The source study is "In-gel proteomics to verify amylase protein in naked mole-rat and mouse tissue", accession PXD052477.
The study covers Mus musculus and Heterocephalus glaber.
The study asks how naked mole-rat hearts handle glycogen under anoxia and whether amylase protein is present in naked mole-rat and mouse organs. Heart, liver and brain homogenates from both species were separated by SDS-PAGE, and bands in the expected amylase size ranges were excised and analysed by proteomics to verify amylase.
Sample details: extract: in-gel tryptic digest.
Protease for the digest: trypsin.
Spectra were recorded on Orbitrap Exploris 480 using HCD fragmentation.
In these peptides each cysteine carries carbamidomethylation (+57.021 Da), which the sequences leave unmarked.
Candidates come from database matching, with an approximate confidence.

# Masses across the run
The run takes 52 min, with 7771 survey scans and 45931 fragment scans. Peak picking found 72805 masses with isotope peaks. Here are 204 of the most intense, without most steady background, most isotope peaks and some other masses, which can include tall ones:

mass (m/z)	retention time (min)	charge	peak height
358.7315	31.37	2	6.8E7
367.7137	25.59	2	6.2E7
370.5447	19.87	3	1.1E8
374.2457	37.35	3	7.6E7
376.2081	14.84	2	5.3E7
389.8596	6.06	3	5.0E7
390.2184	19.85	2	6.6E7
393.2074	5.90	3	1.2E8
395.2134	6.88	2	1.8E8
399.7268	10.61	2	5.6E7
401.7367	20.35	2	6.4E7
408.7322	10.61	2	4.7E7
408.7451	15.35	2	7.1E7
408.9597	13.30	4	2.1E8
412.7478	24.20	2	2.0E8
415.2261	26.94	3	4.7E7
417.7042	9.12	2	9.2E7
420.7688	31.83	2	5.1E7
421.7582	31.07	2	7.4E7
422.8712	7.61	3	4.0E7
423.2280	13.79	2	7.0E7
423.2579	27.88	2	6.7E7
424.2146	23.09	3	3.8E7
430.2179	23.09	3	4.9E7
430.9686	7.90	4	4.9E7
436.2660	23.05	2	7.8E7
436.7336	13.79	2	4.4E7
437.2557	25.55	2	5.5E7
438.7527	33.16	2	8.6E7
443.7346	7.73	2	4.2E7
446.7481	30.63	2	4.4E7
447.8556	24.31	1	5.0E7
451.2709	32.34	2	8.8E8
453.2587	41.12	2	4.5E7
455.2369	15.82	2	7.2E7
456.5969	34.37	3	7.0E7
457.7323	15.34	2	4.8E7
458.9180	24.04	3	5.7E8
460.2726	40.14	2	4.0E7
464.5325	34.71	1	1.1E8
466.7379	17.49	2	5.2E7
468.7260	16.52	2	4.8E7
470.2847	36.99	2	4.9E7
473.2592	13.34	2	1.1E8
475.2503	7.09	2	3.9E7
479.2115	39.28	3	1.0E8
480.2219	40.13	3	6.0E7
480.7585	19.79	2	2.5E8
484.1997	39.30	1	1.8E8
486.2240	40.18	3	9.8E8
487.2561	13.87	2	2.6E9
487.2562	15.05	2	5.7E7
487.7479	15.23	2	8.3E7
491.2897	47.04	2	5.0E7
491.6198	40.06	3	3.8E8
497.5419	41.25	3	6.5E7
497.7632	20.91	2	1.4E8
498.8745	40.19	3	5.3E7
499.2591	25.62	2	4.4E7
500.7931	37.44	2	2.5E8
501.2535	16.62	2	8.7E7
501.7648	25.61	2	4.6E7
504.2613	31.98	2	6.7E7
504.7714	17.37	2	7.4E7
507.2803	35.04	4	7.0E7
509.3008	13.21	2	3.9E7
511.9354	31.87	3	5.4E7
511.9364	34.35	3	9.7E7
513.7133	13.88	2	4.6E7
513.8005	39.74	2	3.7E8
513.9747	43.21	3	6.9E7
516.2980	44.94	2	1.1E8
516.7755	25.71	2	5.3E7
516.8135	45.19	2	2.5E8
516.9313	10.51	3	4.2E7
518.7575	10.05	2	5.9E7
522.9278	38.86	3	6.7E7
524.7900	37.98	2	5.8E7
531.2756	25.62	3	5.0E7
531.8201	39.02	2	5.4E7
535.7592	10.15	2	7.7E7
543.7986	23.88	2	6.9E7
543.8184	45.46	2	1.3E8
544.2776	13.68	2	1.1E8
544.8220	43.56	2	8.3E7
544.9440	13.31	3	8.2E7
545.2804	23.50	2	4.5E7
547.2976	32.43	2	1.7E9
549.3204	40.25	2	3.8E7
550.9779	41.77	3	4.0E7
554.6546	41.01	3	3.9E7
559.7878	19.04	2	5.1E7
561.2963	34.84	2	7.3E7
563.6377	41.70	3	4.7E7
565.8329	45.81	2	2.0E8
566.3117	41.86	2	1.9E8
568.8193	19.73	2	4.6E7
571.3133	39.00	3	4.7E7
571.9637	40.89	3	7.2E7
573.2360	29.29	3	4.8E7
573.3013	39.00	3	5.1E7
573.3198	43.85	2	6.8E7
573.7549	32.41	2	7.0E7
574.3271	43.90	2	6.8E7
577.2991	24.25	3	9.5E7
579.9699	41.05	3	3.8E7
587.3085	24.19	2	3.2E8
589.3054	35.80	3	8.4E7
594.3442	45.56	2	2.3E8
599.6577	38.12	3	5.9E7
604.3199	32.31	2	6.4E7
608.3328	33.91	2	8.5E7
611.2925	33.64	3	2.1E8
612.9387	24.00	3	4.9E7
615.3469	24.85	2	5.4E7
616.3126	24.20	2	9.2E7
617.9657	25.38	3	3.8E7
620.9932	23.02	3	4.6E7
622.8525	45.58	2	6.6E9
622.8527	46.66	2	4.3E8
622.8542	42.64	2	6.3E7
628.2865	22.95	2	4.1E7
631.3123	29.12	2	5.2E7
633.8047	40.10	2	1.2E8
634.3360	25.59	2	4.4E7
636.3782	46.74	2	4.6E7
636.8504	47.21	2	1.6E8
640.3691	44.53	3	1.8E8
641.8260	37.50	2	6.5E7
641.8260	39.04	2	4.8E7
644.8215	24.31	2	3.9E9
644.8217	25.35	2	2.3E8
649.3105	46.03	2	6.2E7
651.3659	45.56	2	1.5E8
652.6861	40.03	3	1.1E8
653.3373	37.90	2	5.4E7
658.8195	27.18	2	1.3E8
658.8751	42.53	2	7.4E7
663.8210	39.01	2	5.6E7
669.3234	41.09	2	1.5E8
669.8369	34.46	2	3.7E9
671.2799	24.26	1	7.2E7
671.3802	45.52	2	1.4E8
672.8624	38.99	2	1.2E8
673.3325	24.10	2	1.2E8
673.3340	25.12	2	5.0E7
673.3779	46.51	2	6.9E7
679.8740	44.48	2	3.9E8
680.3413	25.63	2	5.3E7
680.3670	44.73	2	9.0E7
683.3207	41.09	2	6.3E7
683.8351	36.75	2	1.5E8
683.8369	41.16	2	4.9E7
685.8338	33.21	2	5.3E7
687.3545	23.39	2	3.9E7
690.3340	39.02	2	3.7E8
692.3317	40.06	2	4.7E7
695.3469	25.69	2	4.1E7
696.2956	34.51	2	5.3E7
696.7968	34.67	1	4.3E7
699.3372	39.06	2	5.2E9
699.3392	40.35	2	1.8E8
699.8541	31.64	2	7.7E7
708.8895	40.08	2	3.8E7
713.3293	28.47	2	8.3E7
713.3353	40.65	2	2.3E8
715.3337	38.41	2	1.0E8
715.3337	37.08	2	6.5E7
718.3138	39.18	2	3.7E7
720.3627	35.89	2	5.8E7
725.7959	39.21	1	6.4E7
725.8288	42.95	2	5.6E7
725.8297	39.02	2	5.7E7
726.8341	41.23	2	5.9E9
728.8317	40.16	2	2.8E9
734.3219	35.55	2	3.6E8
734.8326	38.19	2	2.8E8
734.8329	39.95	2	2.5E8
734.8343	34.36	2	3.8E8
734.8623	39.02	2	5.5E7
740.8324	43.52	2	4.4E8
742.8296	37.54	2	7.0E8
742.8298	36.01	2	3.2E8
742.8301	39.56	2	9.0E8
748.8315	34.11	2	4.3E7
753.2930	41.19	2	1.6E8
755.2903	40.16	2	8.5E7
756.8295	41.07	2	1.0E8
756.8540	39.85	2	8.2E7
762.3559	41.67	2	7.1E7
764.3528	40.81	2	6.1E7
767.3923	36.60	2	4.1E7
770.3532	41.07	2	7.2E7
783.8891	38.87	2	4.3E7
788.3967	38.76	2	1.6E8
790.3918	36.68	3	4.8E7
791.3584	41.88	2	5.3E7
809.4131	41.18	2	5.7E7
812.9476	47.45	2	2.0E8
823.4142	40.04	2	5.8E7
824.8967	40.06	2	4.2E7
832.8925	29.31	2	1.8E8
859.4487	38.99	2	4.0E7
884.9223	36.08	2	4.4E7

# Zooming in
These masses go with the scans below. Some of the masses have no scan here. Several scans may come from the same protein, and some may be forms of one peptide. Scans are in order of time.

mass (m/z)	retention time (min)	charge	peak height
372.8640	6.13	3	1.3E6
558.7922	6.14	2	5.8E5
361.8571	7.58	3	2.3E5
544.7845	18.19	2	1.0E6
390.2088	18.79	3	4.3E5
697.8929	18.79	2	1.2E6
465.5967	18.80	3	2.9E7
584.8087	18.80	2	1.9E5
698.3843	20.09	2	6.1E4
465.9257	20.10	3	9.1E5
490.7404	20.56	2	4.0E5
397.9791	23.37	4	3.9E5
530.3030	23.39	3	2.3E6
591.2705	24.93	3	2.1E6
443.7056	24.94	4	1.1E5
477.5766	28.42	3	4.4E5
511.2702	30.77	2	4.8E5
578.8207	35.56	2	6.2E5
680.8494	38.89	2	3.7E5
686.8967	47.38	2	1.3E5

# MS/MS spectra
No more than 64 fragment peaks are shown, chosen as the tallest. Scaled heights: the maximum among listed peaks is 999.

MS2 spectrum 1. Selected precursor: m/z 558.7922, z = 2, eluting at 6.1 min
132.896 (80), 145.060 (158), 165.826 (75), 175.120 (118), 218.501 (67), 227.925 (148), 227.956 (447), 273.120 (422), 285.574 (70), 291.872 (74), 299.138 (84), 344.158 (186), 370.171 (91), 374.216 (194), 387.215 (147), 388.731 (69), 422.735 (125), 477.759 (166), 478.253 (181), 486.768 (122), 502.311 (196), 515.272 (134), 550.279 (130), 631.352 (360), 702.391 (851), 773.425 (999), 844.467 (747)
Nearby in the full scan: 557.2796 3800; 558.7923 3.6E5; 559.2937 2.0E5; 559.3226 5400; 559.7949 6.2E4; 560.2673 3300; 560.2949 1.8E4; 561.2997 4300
Sequences that fit:
- SGQAAAEKAQR	0.99
From: Plasmalemma vesicle-associated protein isoform X1 (Plvap, A0AAX6QDD2, Heterocephalus glaber)
Annotation:
| m/z | ion |
|---|---|
| 145.060 | b2 |
| 175.120 | y1 |
| 273.120 | b3 |
| 344.158 | b4 |
| 374.216 | y3 |
| 387.215 | y7^2 |
| 422.735 | y8^2 |
| 477.759 | y9-H2O^2 |
| 478.253 | y9-NH3^2 |
| 486.768 | y9^2 |
| 502.311 | y4 |
| 515.272 | y10^2 |
| 550.279 | p-NH3^2 |
| 631.352 | y5 |
| 702.391 | y6 |
| 773.425 | y7 |
| 844.467 | y8 |

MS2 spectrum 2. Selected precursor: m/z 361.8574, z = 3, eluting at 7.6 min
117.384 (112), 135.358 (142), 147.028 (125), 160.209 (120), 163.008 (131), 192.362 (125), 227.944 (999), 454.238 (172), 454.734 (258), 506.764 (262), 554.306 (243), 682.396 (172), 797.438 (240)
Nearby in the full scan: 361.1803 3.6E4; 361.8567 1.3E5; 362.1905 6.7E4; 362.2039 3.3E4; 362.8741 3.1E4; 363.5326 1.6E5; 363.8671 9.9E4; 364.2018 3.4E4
Sequences that fit:
- ASQDKHREL	0.99
From: Acylcarnitine hydrolase (Ces2c, Q91WG0, Mus musculus)
Annotation:
| m/z | ion |
|---|---|
| 454.238 | y7-H2O^2 |
| 454.734 | y7-NH3^2 |
| 506.764 | y8^2 |
| 554.306 | y4 |
| 682.396 | y5 |
| 797.438 | y6 |

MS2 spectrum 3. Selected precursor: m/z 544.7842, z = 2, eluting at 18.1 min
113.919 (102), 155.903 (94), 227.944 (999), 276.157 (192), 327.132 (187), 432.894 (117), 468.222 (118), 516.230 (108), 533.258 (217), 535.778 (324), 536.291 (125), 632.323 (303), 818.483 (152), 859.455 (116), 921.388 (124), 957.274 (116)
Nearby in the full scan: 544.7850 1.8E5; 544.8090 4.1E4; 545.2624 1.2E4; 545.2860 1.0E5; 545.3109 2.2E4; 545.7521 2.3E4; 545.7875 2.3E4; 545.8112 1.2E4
Sequences that fit:
- QTNLVQEEK	0.95
From: Plasmalemma vesicle-associated protein isoform X1 (Plvap, A0AAX6QDD2, Heterocephalus glaber)
Annotation:
| m/z | ion |
|---|---|
| 276.157 | y2 |
| 327.132 | b3-NH3 |
| 516.230 | y4-NH3 |
| 533.258 | y4 |
| 535.778 | p-H2O^2 |
| 632.323 | y5 |
| 859.455 | y7 |

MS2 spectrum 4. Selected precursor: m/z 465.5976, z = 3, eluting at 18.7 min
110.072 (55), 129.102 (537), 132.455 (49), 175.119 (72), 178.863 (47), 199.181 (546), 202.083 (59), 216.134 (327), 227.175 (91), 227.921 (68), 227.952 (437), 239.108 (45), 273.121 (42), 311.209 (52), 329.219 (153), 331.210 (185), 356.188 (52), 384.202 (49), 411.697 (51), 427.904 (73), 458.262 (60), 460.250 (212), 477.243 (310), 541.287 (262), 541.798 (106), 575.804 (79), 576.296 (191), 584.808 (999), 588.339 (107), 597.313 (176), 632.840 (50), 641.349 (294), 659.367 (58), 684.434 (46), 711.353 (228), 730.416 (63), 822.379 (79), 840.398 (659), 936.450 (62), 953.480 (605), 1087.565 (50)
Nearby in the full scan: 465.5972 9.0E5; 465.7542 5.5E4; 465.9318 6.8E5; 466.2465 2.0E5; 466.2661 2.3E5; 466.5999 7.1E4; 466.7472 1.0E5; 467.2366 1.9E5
Sequences that fit:
- IISKIENHEGVR	0.99
From: Pyruvate kinase PKM (Pkm, P52480, Mus musculus)
Annotation:
| m/z | ion |
|---|---|
| 110.072 | immonium H |
| 175.119 | y1 |
| 199.181 | a2 |
| 216.134 | SK internal |
| 227.175 | b2 |
| 311.209 | ISK-H2O internal |
| 329.219 | ISK internal |
| 331.210 | y3 |
| 411.697 | y7-H2O^2 |
| 427.904 | y11^3 |
| 458.262 | SKIE internal |
| 460.250 | y4 |
| 477.243 | y8^2 |
| 541.287 | y9^2 |
| 575.804 | y10-H2O^2 |
| 576.296 | y10-NH3^2 |
| 584.808 | y10^2 |
| 597.313 | y5 |
| 632.840 | y11-NH3^2 |
| 641.349 | y11^2 |
| 684.434 | b6 |
| 711.353 | y6 |
| 822.379 | y7-H2O |
| 840.398 | y7 |
| 936.450 | y8-NH3 |
| 953.480 | y8 |

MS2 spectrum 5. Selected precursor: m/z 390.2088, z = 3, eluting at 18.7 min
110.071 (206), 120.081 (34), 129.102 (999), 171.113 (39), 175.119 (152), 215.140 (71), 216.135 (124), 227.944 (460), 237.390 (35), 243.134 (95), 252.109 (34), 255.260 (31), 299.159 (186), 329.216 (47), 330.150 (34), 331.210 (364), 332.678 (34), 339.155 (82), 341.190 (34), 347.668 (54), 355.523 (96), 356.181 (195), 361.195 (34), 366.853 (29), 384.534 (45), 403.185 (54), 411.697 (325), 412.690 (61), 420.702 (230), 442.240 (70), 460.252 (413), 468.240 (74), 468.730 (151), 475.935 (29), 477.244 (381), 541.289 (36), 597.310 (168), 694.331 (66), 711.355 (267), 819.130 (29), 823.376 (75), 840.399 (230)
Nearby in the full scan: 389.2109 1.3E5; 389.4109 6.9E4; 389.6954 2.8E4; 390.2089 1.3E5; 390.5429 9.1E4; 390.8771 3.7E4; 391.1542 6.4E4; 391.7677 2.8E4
Relative to scan 4, this peptide measures about 226.17 Da lighter. The two peak together, so the shorter may have broken off the longer in the ion source. Recurring here: scan 4's y1, y3, y4, y5, y6, y7, y8^2 and y9^2.
Sequences that fit:
- SKIENHEGVR	0.99
From: Pyruvate kinase PKM (Pkm, P52480, Mus musculus)
Annotation:
| m/z | ion |
|---|---|
| 110.071 | immonium H |
| 175.119 | y1 |
| 215.140 | IE-CO internal |
| 216.135 | b2 |
| 243.134 | IE internal |
| 252.109 | NH internal |
| 299.159 | y5^2 |
| 329.216 | b3 |
| 331.210 | y3 |
| 347.668 | y6-NH3^2 |
| 356.181 | y6^2 |
| 361.195 | y9^3 |
| 384.534 | p-NH3^3 |
| 411.697 | y7-H2O^2 |
| 420.702 | y7^2 |
| 442.240 | y4-H2O |
| 460.252 | y4 |
| 468.240 | y8-H2O^2 |
| 468.730 | y8-NH3^2 |
| 477.244 | y8^2 |
| 541.289 | y9^2 |
| 597.310 | y5 |
| 694.331 | y6-NH3 |
| 711.355 | y6 |
| 823.376 | y7-NH3 |
| 840.399 | y7 |

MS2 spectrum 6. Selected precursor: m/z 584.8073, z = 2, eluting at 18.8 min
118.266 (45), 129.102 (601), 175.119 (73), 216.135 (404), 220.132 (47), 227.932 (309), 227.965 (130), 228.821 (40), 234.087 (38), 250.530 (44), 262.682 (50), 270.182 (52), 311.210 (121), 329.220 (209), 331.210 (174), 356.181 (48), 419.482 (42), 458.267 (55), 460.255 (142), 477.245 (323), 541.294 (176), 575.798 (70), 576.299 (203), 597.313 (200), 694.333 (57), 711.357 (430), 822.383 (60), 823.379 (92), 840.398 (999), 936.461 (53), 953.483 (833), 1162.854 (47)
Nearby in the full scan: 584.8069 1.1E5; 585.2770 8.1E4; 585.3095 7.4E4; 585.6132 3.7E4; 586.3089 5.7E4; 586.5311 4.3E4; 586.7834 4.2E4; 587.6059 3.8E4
The same neutral mass as scan 5, at another charge and at about the same time. The peaks in common include that scan's y3, y4, y5, y6, y6^2, y7, y8^2 and y9^2.
Sequences that fit:
- SKIENHEGVR	0.99
From: Pyruvate kinase PKM (Pkm, P52480, Mus musculus)
Annotation:
| m/z | ion |
|---|---|
| 175.119 | y1 |
| 216.135 | b2 |
| 311.210 | b3-H2O |
| 329.220 | b3 |
| 331.210 | y3 |
| 356.181 | y6^2 |
| 458.267 | b4 |
| 460.255 | y4 |
| 477.245 | y8^2 |
| 541.294 | y9^2 |
| 575.798 | p-H2O^2 |
| 576.299 | p-NH3^2 |
| 597.313 | y5 |
| 694.333 | y6-NH3 |
| 711.357 | y6 |
| 822.383 | y7-H2O |
| 823.379 | y7-NH3 |
| 840.398 | y7 |
| 936.461 | y8-NH3 |
| 953.483 | y8 |

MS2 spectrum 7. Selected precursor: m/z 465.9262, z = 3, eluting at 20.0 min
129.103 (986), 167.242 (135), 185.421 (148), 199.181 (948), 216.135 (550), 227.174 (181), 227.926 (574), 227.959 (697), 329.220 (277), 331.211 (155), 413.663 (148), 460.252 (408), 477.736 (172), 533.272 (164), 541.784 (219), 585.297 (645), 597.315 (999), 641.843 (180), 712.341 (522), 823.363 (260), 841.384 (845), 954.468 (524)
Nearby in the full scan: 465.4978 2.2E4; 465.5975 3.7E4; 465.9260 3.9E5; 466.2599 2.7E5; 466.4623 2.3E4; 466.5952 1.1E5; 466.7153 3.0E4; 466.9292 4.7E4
Relative to scan 4, this peptide measures about 0.99 Da heavier. The peaks in common include scan 4's b2, y3, y4 and y5. Shifted by that mass, divided by the ion's charge: scan 4's y6 to 712.341, y7 to 841.384, y8 to 954.468, y8^2 to 477.736, y9^2 to 541.784.
Sequences that fit:
- IISKIEN[+0.9840]HEGVR	0.99
From: Pyruvate kinase PKM (Pkm, P52480, Mus musculus)
Annotation:
| m/z | ion |
|---|---|
| 199.181 | a2 |
| 216.135 | SK internal |
| 227.174 | b2 |
| 329.220 | ISK internal |
| 331.211 | y3 |
| 460.252 | y4 |
| 477.736 | y8^2 |
| 533.272 | y9-NH3^2 |
| 541.784 | y9^2 |
| 585.297 | y10^2 |
| 597.315 | y5 |
| 641.843 | y11^2 |
| 712.341 | y6 |
| 823.363 | y7-H2O |
| 841.384 | y7 |
| 954.468 | y8 |

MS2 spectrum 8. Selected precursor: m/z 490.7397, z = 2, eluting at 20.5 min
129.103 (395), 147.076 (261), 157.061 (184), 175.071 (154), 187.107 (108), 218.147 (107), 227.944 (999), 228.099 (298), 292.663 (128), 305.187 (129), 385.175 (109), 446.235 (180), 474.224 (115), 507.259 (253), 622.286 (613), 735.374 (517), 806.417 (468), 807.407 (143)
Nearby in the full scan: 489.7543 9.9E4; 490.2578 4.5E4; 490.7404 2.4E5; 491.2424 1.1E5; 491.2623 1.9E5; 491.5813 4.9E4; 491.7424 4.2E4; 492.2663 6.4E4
Sequences that fit:
- SSALDTCVK	0.99
From: Plasmalemma vesicle-associated protein isoform X1 (Plvap, A0AAX6QDD2, Heterocephalus glaber)
Annotation:
| m/z | ion |
|---|---|
| 129.103 | y1-H2O |
| 147.076 | a2 |
| 157.061 | b2-H2O |
| 175.071 | b2 |
| 228.099 | b3-H2O |
| 474.224 | b5 |
| 507.259 | y4 |
| 622.286 | y5 |
| 735.374 | y6 |
| 806.417 | y7 |

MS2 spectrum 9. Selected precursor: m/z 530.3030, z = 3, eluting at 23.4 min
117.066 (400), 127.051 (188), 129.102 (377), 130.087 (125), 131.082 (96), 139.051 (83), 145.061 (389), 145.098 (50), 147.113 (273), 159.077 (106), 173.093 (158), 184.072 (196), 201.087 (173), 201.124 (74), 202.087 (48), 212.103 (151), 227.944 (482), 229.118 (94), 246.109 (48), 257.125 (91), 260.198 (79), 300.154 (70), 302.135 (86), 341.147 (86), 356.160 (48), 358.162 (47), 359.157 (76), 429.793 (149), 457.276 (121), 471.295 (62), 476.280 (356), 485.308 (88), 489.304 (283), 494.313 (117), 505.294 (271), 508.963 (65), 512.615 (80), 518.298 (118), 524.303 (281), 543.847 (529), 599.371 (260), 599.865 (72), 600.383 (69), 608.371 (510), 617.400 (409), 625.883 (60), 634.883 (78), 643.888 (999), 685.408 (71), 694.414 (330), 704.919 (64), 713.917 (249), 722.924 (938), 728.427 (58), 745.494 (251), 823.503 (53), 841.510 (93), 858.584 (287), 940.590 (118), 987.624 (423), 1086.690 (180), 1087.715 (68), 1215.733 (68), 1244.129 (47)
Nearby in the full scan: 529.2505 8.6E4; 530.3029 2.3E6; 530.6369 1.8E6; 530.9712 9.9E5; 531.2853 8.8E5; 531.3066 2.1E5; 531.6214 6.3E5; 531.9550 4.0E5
Sequences that fit:
- GSGTAEVELKKGATLK	0.99
From: Pyruvate kinase PKM (Pkm, P52480, Mus musculus)
Annotation:
| m/z | ion |
|---|---|
| 117.066 | a2 |
| 127.051 | b2-H2O |
| 129.102 | y1-H2O |
| 130.087 | y1-NH3 |
| 131.082 | GT-CO internal |
| 145.061 | b2 |
| 145.098 | TA-CO internal |
| 147.113 | y1 |
| 159.077 | GT internal |
| 173.093 | TA internal |
| 184.072 | b3-H2O |
| 201.087 | AE internal |
| 201.124 | EV-CO internal |
| 229.118 | EV internal |
| 246.109 | SGT internal |
| 260.198 | y2 |
| 300.154 | AEV internal |
| 302.135 | TAE internal |
| 356.160 | b5-H2O |
| 358.162 | EVE internal |
| 359.157 | GTAE internal |
| 429.793 | y8^2 |
| 471.295 | y5-H2O |
| 485.308 | y9-H2O^2 |
| 489.304 | y5 |
| 494.313 | y9^2 |
| 524.303 | p-H2O^3 |
| 543.847 | y10^2 |
| 599.371 | y11-H2O^2 |
| 608.371 | y11^2 |
| 617.400 | y6 |
| 634.883 | y12-H2O^2 |
| 643.888 | y12^2 |
| 685.408 | y13-H2O^2 |
| 694.414 | y13^2 |
| 713.917 | y14-H2O^2 |
| 722.924 | y14^2 |
| 745.494 | y7 |
| 858.584 | y8 |
| 987.624 | y9 |
| 1086.690 | y10 |
| 1215.733 | y11 |

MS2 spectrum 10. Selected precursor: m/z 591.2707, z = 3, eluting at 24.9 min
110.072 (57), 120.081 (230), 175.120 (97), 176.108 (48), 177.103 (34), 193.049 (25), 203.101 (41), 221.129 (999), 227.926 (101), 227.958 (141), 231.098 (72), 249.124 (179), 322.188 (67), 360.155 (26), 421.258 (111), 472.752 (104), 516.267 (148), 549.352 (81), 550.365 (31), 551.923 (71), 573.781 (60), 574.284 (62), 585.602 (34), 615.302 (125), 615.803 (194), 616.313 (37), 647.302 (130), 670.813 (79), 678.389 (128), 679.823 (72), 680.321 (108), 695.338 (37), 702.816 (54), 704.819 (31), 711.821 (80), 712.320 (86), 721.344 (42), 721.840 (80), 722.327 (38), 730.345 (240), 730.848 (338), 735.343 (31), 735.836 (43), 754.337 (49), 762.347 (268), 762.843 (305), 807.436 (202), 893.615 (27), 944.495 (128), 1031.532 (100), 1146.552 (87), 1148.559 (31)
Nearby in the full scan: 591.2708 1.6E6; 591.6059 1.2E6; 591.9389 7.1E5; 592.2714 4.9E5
Sequences that fit:
- TFTEM[+15.9949]DSHEEKVFR	0.99
From: Coatomer subunit delta (Arcn1, Q5XJY5, Mus musculus)
Annotation:
| m/z | ion |
|---|---|
| 110.072 | immonium H |
| 120.081 | immonium F |
| 175.120 | y1 |
| 203.101 | TE-CO internal |
| 221.129 | a2 |
| 231.098 | TE internal |
| 249.124 | b2 |
| 322.188 | y2 |
| 421.258 | y3 |
| 472.752 | y7^2 |
| 516.267 | y8^2 |
| 549.352 | y4 |
| 573.781 | y9^2 |
| 574.284 | y9^2 13C |
| 585.602 | p-NH3^3 |
| 615.302 | y10-CH4SO^2 |
| 647.302 | y10^2 |
| 678.389 | y5 |
| 679.823 | y11-CH4SO^2 |
| 680.321 | y11-CH4SO^2 13C |
| 702.816 | y11-H2O^2 |
| 711.821 | y11^2 |
| 712.320 | y11^2 13C |
| 730.345 | y12-CH4SO^2 |
| 730.848 | y12-CH4SO^2 13C |
| 762.347 | y12^2 |
| 762.843 | y12^2 13C |
| 807.436 | y6 |
| 944.495 | y7 |
| 1031.532 | y8 |
| 1146.552 | y9 |

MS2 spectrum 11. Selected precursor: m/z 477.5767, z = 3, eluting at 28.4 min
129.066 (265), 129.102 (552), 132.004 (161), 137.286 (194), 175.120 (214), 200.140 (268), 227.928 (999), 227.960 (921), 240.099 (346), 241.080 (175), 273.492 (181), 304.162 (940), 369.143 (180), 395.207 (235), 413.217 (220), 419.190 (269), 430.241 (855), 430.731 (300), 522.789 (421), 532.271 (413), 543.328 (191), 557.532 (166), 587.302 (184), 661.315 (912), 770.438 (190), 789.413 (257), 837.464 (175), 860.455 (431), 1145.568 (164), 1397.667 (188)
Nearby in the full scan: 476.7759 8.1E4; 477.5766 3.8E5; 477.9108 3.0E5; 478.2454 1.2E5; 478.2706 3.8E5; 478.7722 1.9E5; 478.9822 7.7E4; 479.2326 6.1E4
Sequences that fit:
- EQEALAKELDER	0.99
From: Plasmalemma vesicle-associated protein isoform X1 (Plvap, A0AAX6QDD2, Heterocephalus glaber)
Annotation:
| m/z | ion |
|---|---|
| 175.120 | y1 |
| 200.140 | AK internal |
| 240.099 | b2-H2O |
| 241.080 | b2-NH3 |
| 304.162 | y2 |
| 369.143 | b3-H2O |
| 395.207 | y6^2 |
| 419.190 | y3 |
| 430.731 | y7^2 |
| 522.789 | y9^2 |
| 532.271 | y4 |
| 587.302 | y10^2 |
| 661.315 | y5 |
| 789.413 | y6 |
| 860.455 | y7 |

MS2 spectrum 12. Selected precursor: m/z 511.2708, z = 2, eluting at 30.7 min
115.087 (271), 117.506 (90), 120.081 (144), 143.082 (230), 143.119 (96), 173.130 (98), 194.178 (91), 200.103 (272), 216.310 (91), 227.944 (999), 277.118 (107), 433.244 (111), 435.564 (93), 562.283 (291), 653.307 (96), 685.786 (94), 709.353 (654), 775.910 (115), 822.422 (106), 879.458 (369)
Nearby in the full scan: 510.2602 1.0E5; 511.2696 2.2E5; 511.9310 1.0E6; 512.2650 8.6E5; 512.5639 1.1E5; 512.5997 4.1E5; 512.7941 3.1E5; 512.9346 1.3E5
Sequences that fit:
- AAGLFESAGAK	0.99
From: Glutamyl-tRNA(Gln) amidotransferase subunit A, mitochondrial (QRSL1, A0A0P6J4G1, Heterocephalus glaber)
Annotation:
| m/z | ion |
|---|---|
| 115.087 | a2 |
| 120.081 | immonium F |
| 143.082 | b2 |
| 200.103 | b3 |
| 277.118 | FE internal |
| 433.244 | y5 |
| 562.283 | y6 |
| 709.353 | y7 |
| 879.458 | y9 |

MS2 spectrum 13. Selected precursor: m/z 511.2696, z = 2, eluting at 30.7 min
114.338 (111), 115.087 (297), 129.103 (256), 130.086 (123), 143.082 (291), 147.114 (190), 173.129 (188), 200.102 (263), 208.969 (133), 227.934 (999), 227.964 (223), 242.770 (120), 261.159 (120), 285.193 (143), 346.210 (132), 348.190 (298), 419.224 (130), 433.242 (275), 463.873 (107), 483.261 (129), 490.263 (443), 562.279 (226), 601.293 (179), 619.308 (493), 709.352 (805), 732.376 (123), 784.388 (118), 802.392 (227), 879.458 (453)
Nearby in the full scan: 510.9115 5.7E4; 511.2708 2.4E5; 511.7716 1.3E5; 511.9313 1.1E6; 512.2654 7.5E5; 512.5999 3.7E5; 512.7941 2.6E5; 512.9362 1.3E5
Same precursor as scan 12 and at about the same time. Shared peaks include that scan's b2, b3, y5, y6, y7 and y9.
Sequences that fit:
- AAGLFESAGAK	0.99
From: Glutamyl-tRNA(Gln) amidotransferase subunit A, mitochondrial (QRSL1, A0A0P6J4G1, Heterocephalus glaber)
Annotation:
| m/z | ion |
|---|---|
| 115.087 | a2 |
| 129.103 | y1-H2O |
| 130.086 | y1-NH3 |
| 143.082 | b2 |
| 147.114 | y1 |
| 200.102 | b3 |
| 261.159 | LF internal |
| 346.210 | y4 |
| 433.242 | y5 |
| 562.279 | y6 |
| 709.352 | y7 |
| 879.458 | y9 |

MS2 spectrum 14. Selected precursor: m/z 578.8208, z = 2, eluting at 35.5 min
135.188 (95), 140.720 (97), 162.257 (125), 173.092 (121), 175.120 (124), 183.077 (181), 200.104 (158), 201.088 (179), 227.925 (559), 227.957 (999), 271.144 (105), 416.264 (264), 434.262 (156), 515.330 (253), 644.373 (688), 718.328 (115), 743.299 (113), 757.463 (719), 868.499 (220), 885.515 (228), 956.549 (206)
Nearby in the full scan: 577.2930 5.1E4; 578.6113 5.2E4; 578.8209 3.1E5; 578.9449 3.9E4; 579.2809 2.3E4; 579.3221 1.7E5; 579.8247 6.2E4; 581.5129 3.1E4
Sequences that fit:
- EAAQLEVQLR	0.99
From: Plasmalemma vesicle-associated protein isoform X1 (Plvap, A0AAX6QDD2, Heterocephalus glaber)
Annotation:
| m/z | ion |
|---|---|
| 173.092 | a2 |
| 175.120 | y1 |
| 183.077 | b2-H2O |
| 200.104 | AQ internal |
| 201.088 | b2 |
| 416.264 | y3 |
| 434.262 | y7-H2O^2 |
| 515.330 | y4 |
| 644.373 | y5 |
| 757.463 | y6 |
| 868.499 | y7-NH3 |
| 885.515 | y7 |
| 956.549 | y8 |

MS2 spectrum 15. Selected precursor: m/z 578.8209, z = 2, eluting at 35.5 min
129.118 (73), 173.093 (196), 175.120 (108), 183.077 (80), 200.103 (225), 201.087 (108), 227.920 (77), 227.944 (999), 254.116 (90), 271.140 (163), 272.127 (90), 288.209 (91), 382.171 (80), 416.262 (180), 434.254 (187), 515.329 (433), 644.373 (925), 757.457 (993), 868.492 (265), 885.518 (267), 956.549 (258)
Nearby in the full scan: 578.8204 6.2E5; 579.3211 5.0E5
Same precursor as scan 14 and at about the same time. Recurring here: scan 14's b2, y1, y3, y4, y5, y6, y7 and y8.
Sequences that fit:
- EAAQLEVQLR	0.99
From: Plasmalemma vesicle-associated protein isoform X1 (Plvap, A0AAX6QDD2, Heterocephalus glaber)
Annotation:
| m/z | ion |
|---|---|
| 173.093 | a2 |
| 175.120 | y1 |
| 183.077 | b2-H2O |
| 200.103 | AQ internal |
| 201.087 | b2 |
| 254.116 | b3-H2O |
| 271.140 | AAQ internal |
| 272.127 | b3 |
| 288.209 | y2 |
| 382.171 | b4-H2O |
| 416.262 | y3 |
| 434.254 | y7-H2O^2 |
| 515.329 | y4 |
| 644.373 | y5 |
| 757.457 | y6 |
| 868.492 | y7-NH3 |
| 885.518 | y7 |
| 956.549 | y8 |

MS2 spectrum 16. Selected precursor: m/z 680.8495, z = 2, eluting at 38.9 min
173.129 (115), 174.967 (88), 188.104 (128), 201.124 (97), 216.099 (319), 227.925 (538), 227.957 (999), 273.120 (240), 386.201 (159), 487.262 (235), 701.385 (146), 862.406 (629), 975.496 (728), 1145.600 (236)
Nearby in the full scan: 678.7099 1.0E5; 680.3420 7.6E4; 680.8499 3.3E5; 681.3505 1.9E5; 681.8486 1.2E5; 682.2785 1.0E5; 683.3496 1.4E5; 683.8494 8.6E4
Sequences that fit: unidentified

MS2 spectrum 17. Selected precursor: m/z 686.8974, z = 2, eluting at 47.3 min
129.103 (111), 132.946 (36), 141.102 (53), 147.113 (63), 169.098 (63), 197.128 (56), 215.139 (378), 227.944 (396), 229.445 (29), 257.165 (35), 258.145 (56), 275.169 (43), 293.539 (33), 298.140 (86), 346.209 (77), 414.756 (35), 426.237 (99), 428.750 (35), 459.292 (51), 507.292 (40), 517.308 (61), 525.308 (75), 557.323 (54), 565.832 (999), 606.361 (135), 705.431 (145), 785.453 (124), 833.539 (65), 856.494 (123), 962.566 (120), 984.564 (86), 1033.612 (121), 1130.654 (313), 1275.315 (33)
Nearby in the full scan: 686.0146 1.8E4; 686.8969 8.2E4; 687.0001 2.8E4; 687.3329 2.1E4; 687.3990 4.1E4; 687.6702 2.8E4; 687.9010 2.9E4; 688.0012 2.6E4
Sequences that fit:
- EIPAEKVFLAQK	0.99
From: Pyruvate kinase PKM (Pkm, P52480, Mus musculus) (or a close relative)
Annotation:
| m/z | ion |
|---|---|
| 129.103 | y1-H2O |
| 141.102 | PA-CO internal |
| 147.113 | y1 |
| 169.098 | PA internal |
| 215.139 | a2 |
| 258.145 | y2-NH3 |
| 275.169 | y2 |
| 298.140 | PAE internal |
| 346.209 | y3 |
| 426.237 | PAEK internal |
| 459.292 | y4 |
| 517.308 | y9^2 |
| 557.323 | y10-NH3^2 |
| 565.832 | y10^2 |
| 606.361 | y5 |
| 705.431 | y6 |
| 962.566 | y8 |
| 1033.612 | y9 |
| 1130.654 | y10 |

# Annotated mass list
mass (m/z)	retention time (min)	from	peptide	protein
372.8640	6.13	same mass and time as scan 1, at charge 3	SGQAAAEKAQR	Plvap
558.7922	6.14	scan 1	SGQAAAEKAQR	Plvap
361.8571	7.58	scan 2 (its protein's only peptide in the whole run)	ASQDKHREL	Ces2c (rests on one peptide)
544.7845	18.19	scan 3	QTNLVQEEK	Plvap
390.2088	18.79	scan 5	SKIENHEGVR	Pkm
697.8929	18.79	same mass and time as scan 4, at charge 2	IISKIENHEGVR	Pkm
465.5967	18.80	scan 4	IISKIENHEGVR	Pkm
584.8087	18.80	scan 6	SKIENHEGVR	Pkm
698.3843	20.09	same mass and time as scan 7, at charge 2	IISKIEN[+0.9840]HEGVR	Pkm
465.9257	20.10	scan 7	IISKIEN[+0.9840]HEGVR	Pkm
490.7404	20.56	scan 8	SSALDTCVK	Plvap
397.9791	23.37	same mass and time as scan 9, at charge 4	GSGTAEVELKKGATLK	Pkm
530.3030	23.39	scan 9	GSGTAEVELKKGATLK	Pkm
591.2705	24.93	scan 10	TFTEM[+15.9949]DSHEEKVFR	Arcn1
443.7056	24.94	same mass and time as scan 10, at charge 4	TFTEM[+15.9949]DSHEEKVFR	Arcn1
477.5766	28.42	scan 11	EQEALAKELDER	Plvap
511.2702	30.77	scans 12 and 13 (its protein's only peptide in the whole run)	AAGLFESAGAK	QRSL1 (rests on one peptide)
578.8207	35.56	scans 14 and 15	EAAQLEVQLR	Plvap
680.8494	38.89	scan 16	unknown	-
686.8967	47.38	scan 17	EIPAEKVFLAQK	Pkm (or a close relative)

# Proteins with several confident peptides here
- Scans 1, 3, 8, 11, 14 and 15: 5 peptides of Plasmalemma vesicle-associated protein isoform X1 (Plvap, A0AAX6QDD2, Heterocephalus glaber). These scans cover residues 321-341, 347-355, 361-372 and 387-395 of its 532 residues.
- Scans 4, 5, 6, 7, 9 and 17: 4 peptides of Pyruvate kinase PKM (Pkm, P52480, Mus musculus). These scans cover residues 126-141, 267-278 and 300-311 of its 531 residues. 1 of the peptides could also come from a close relative.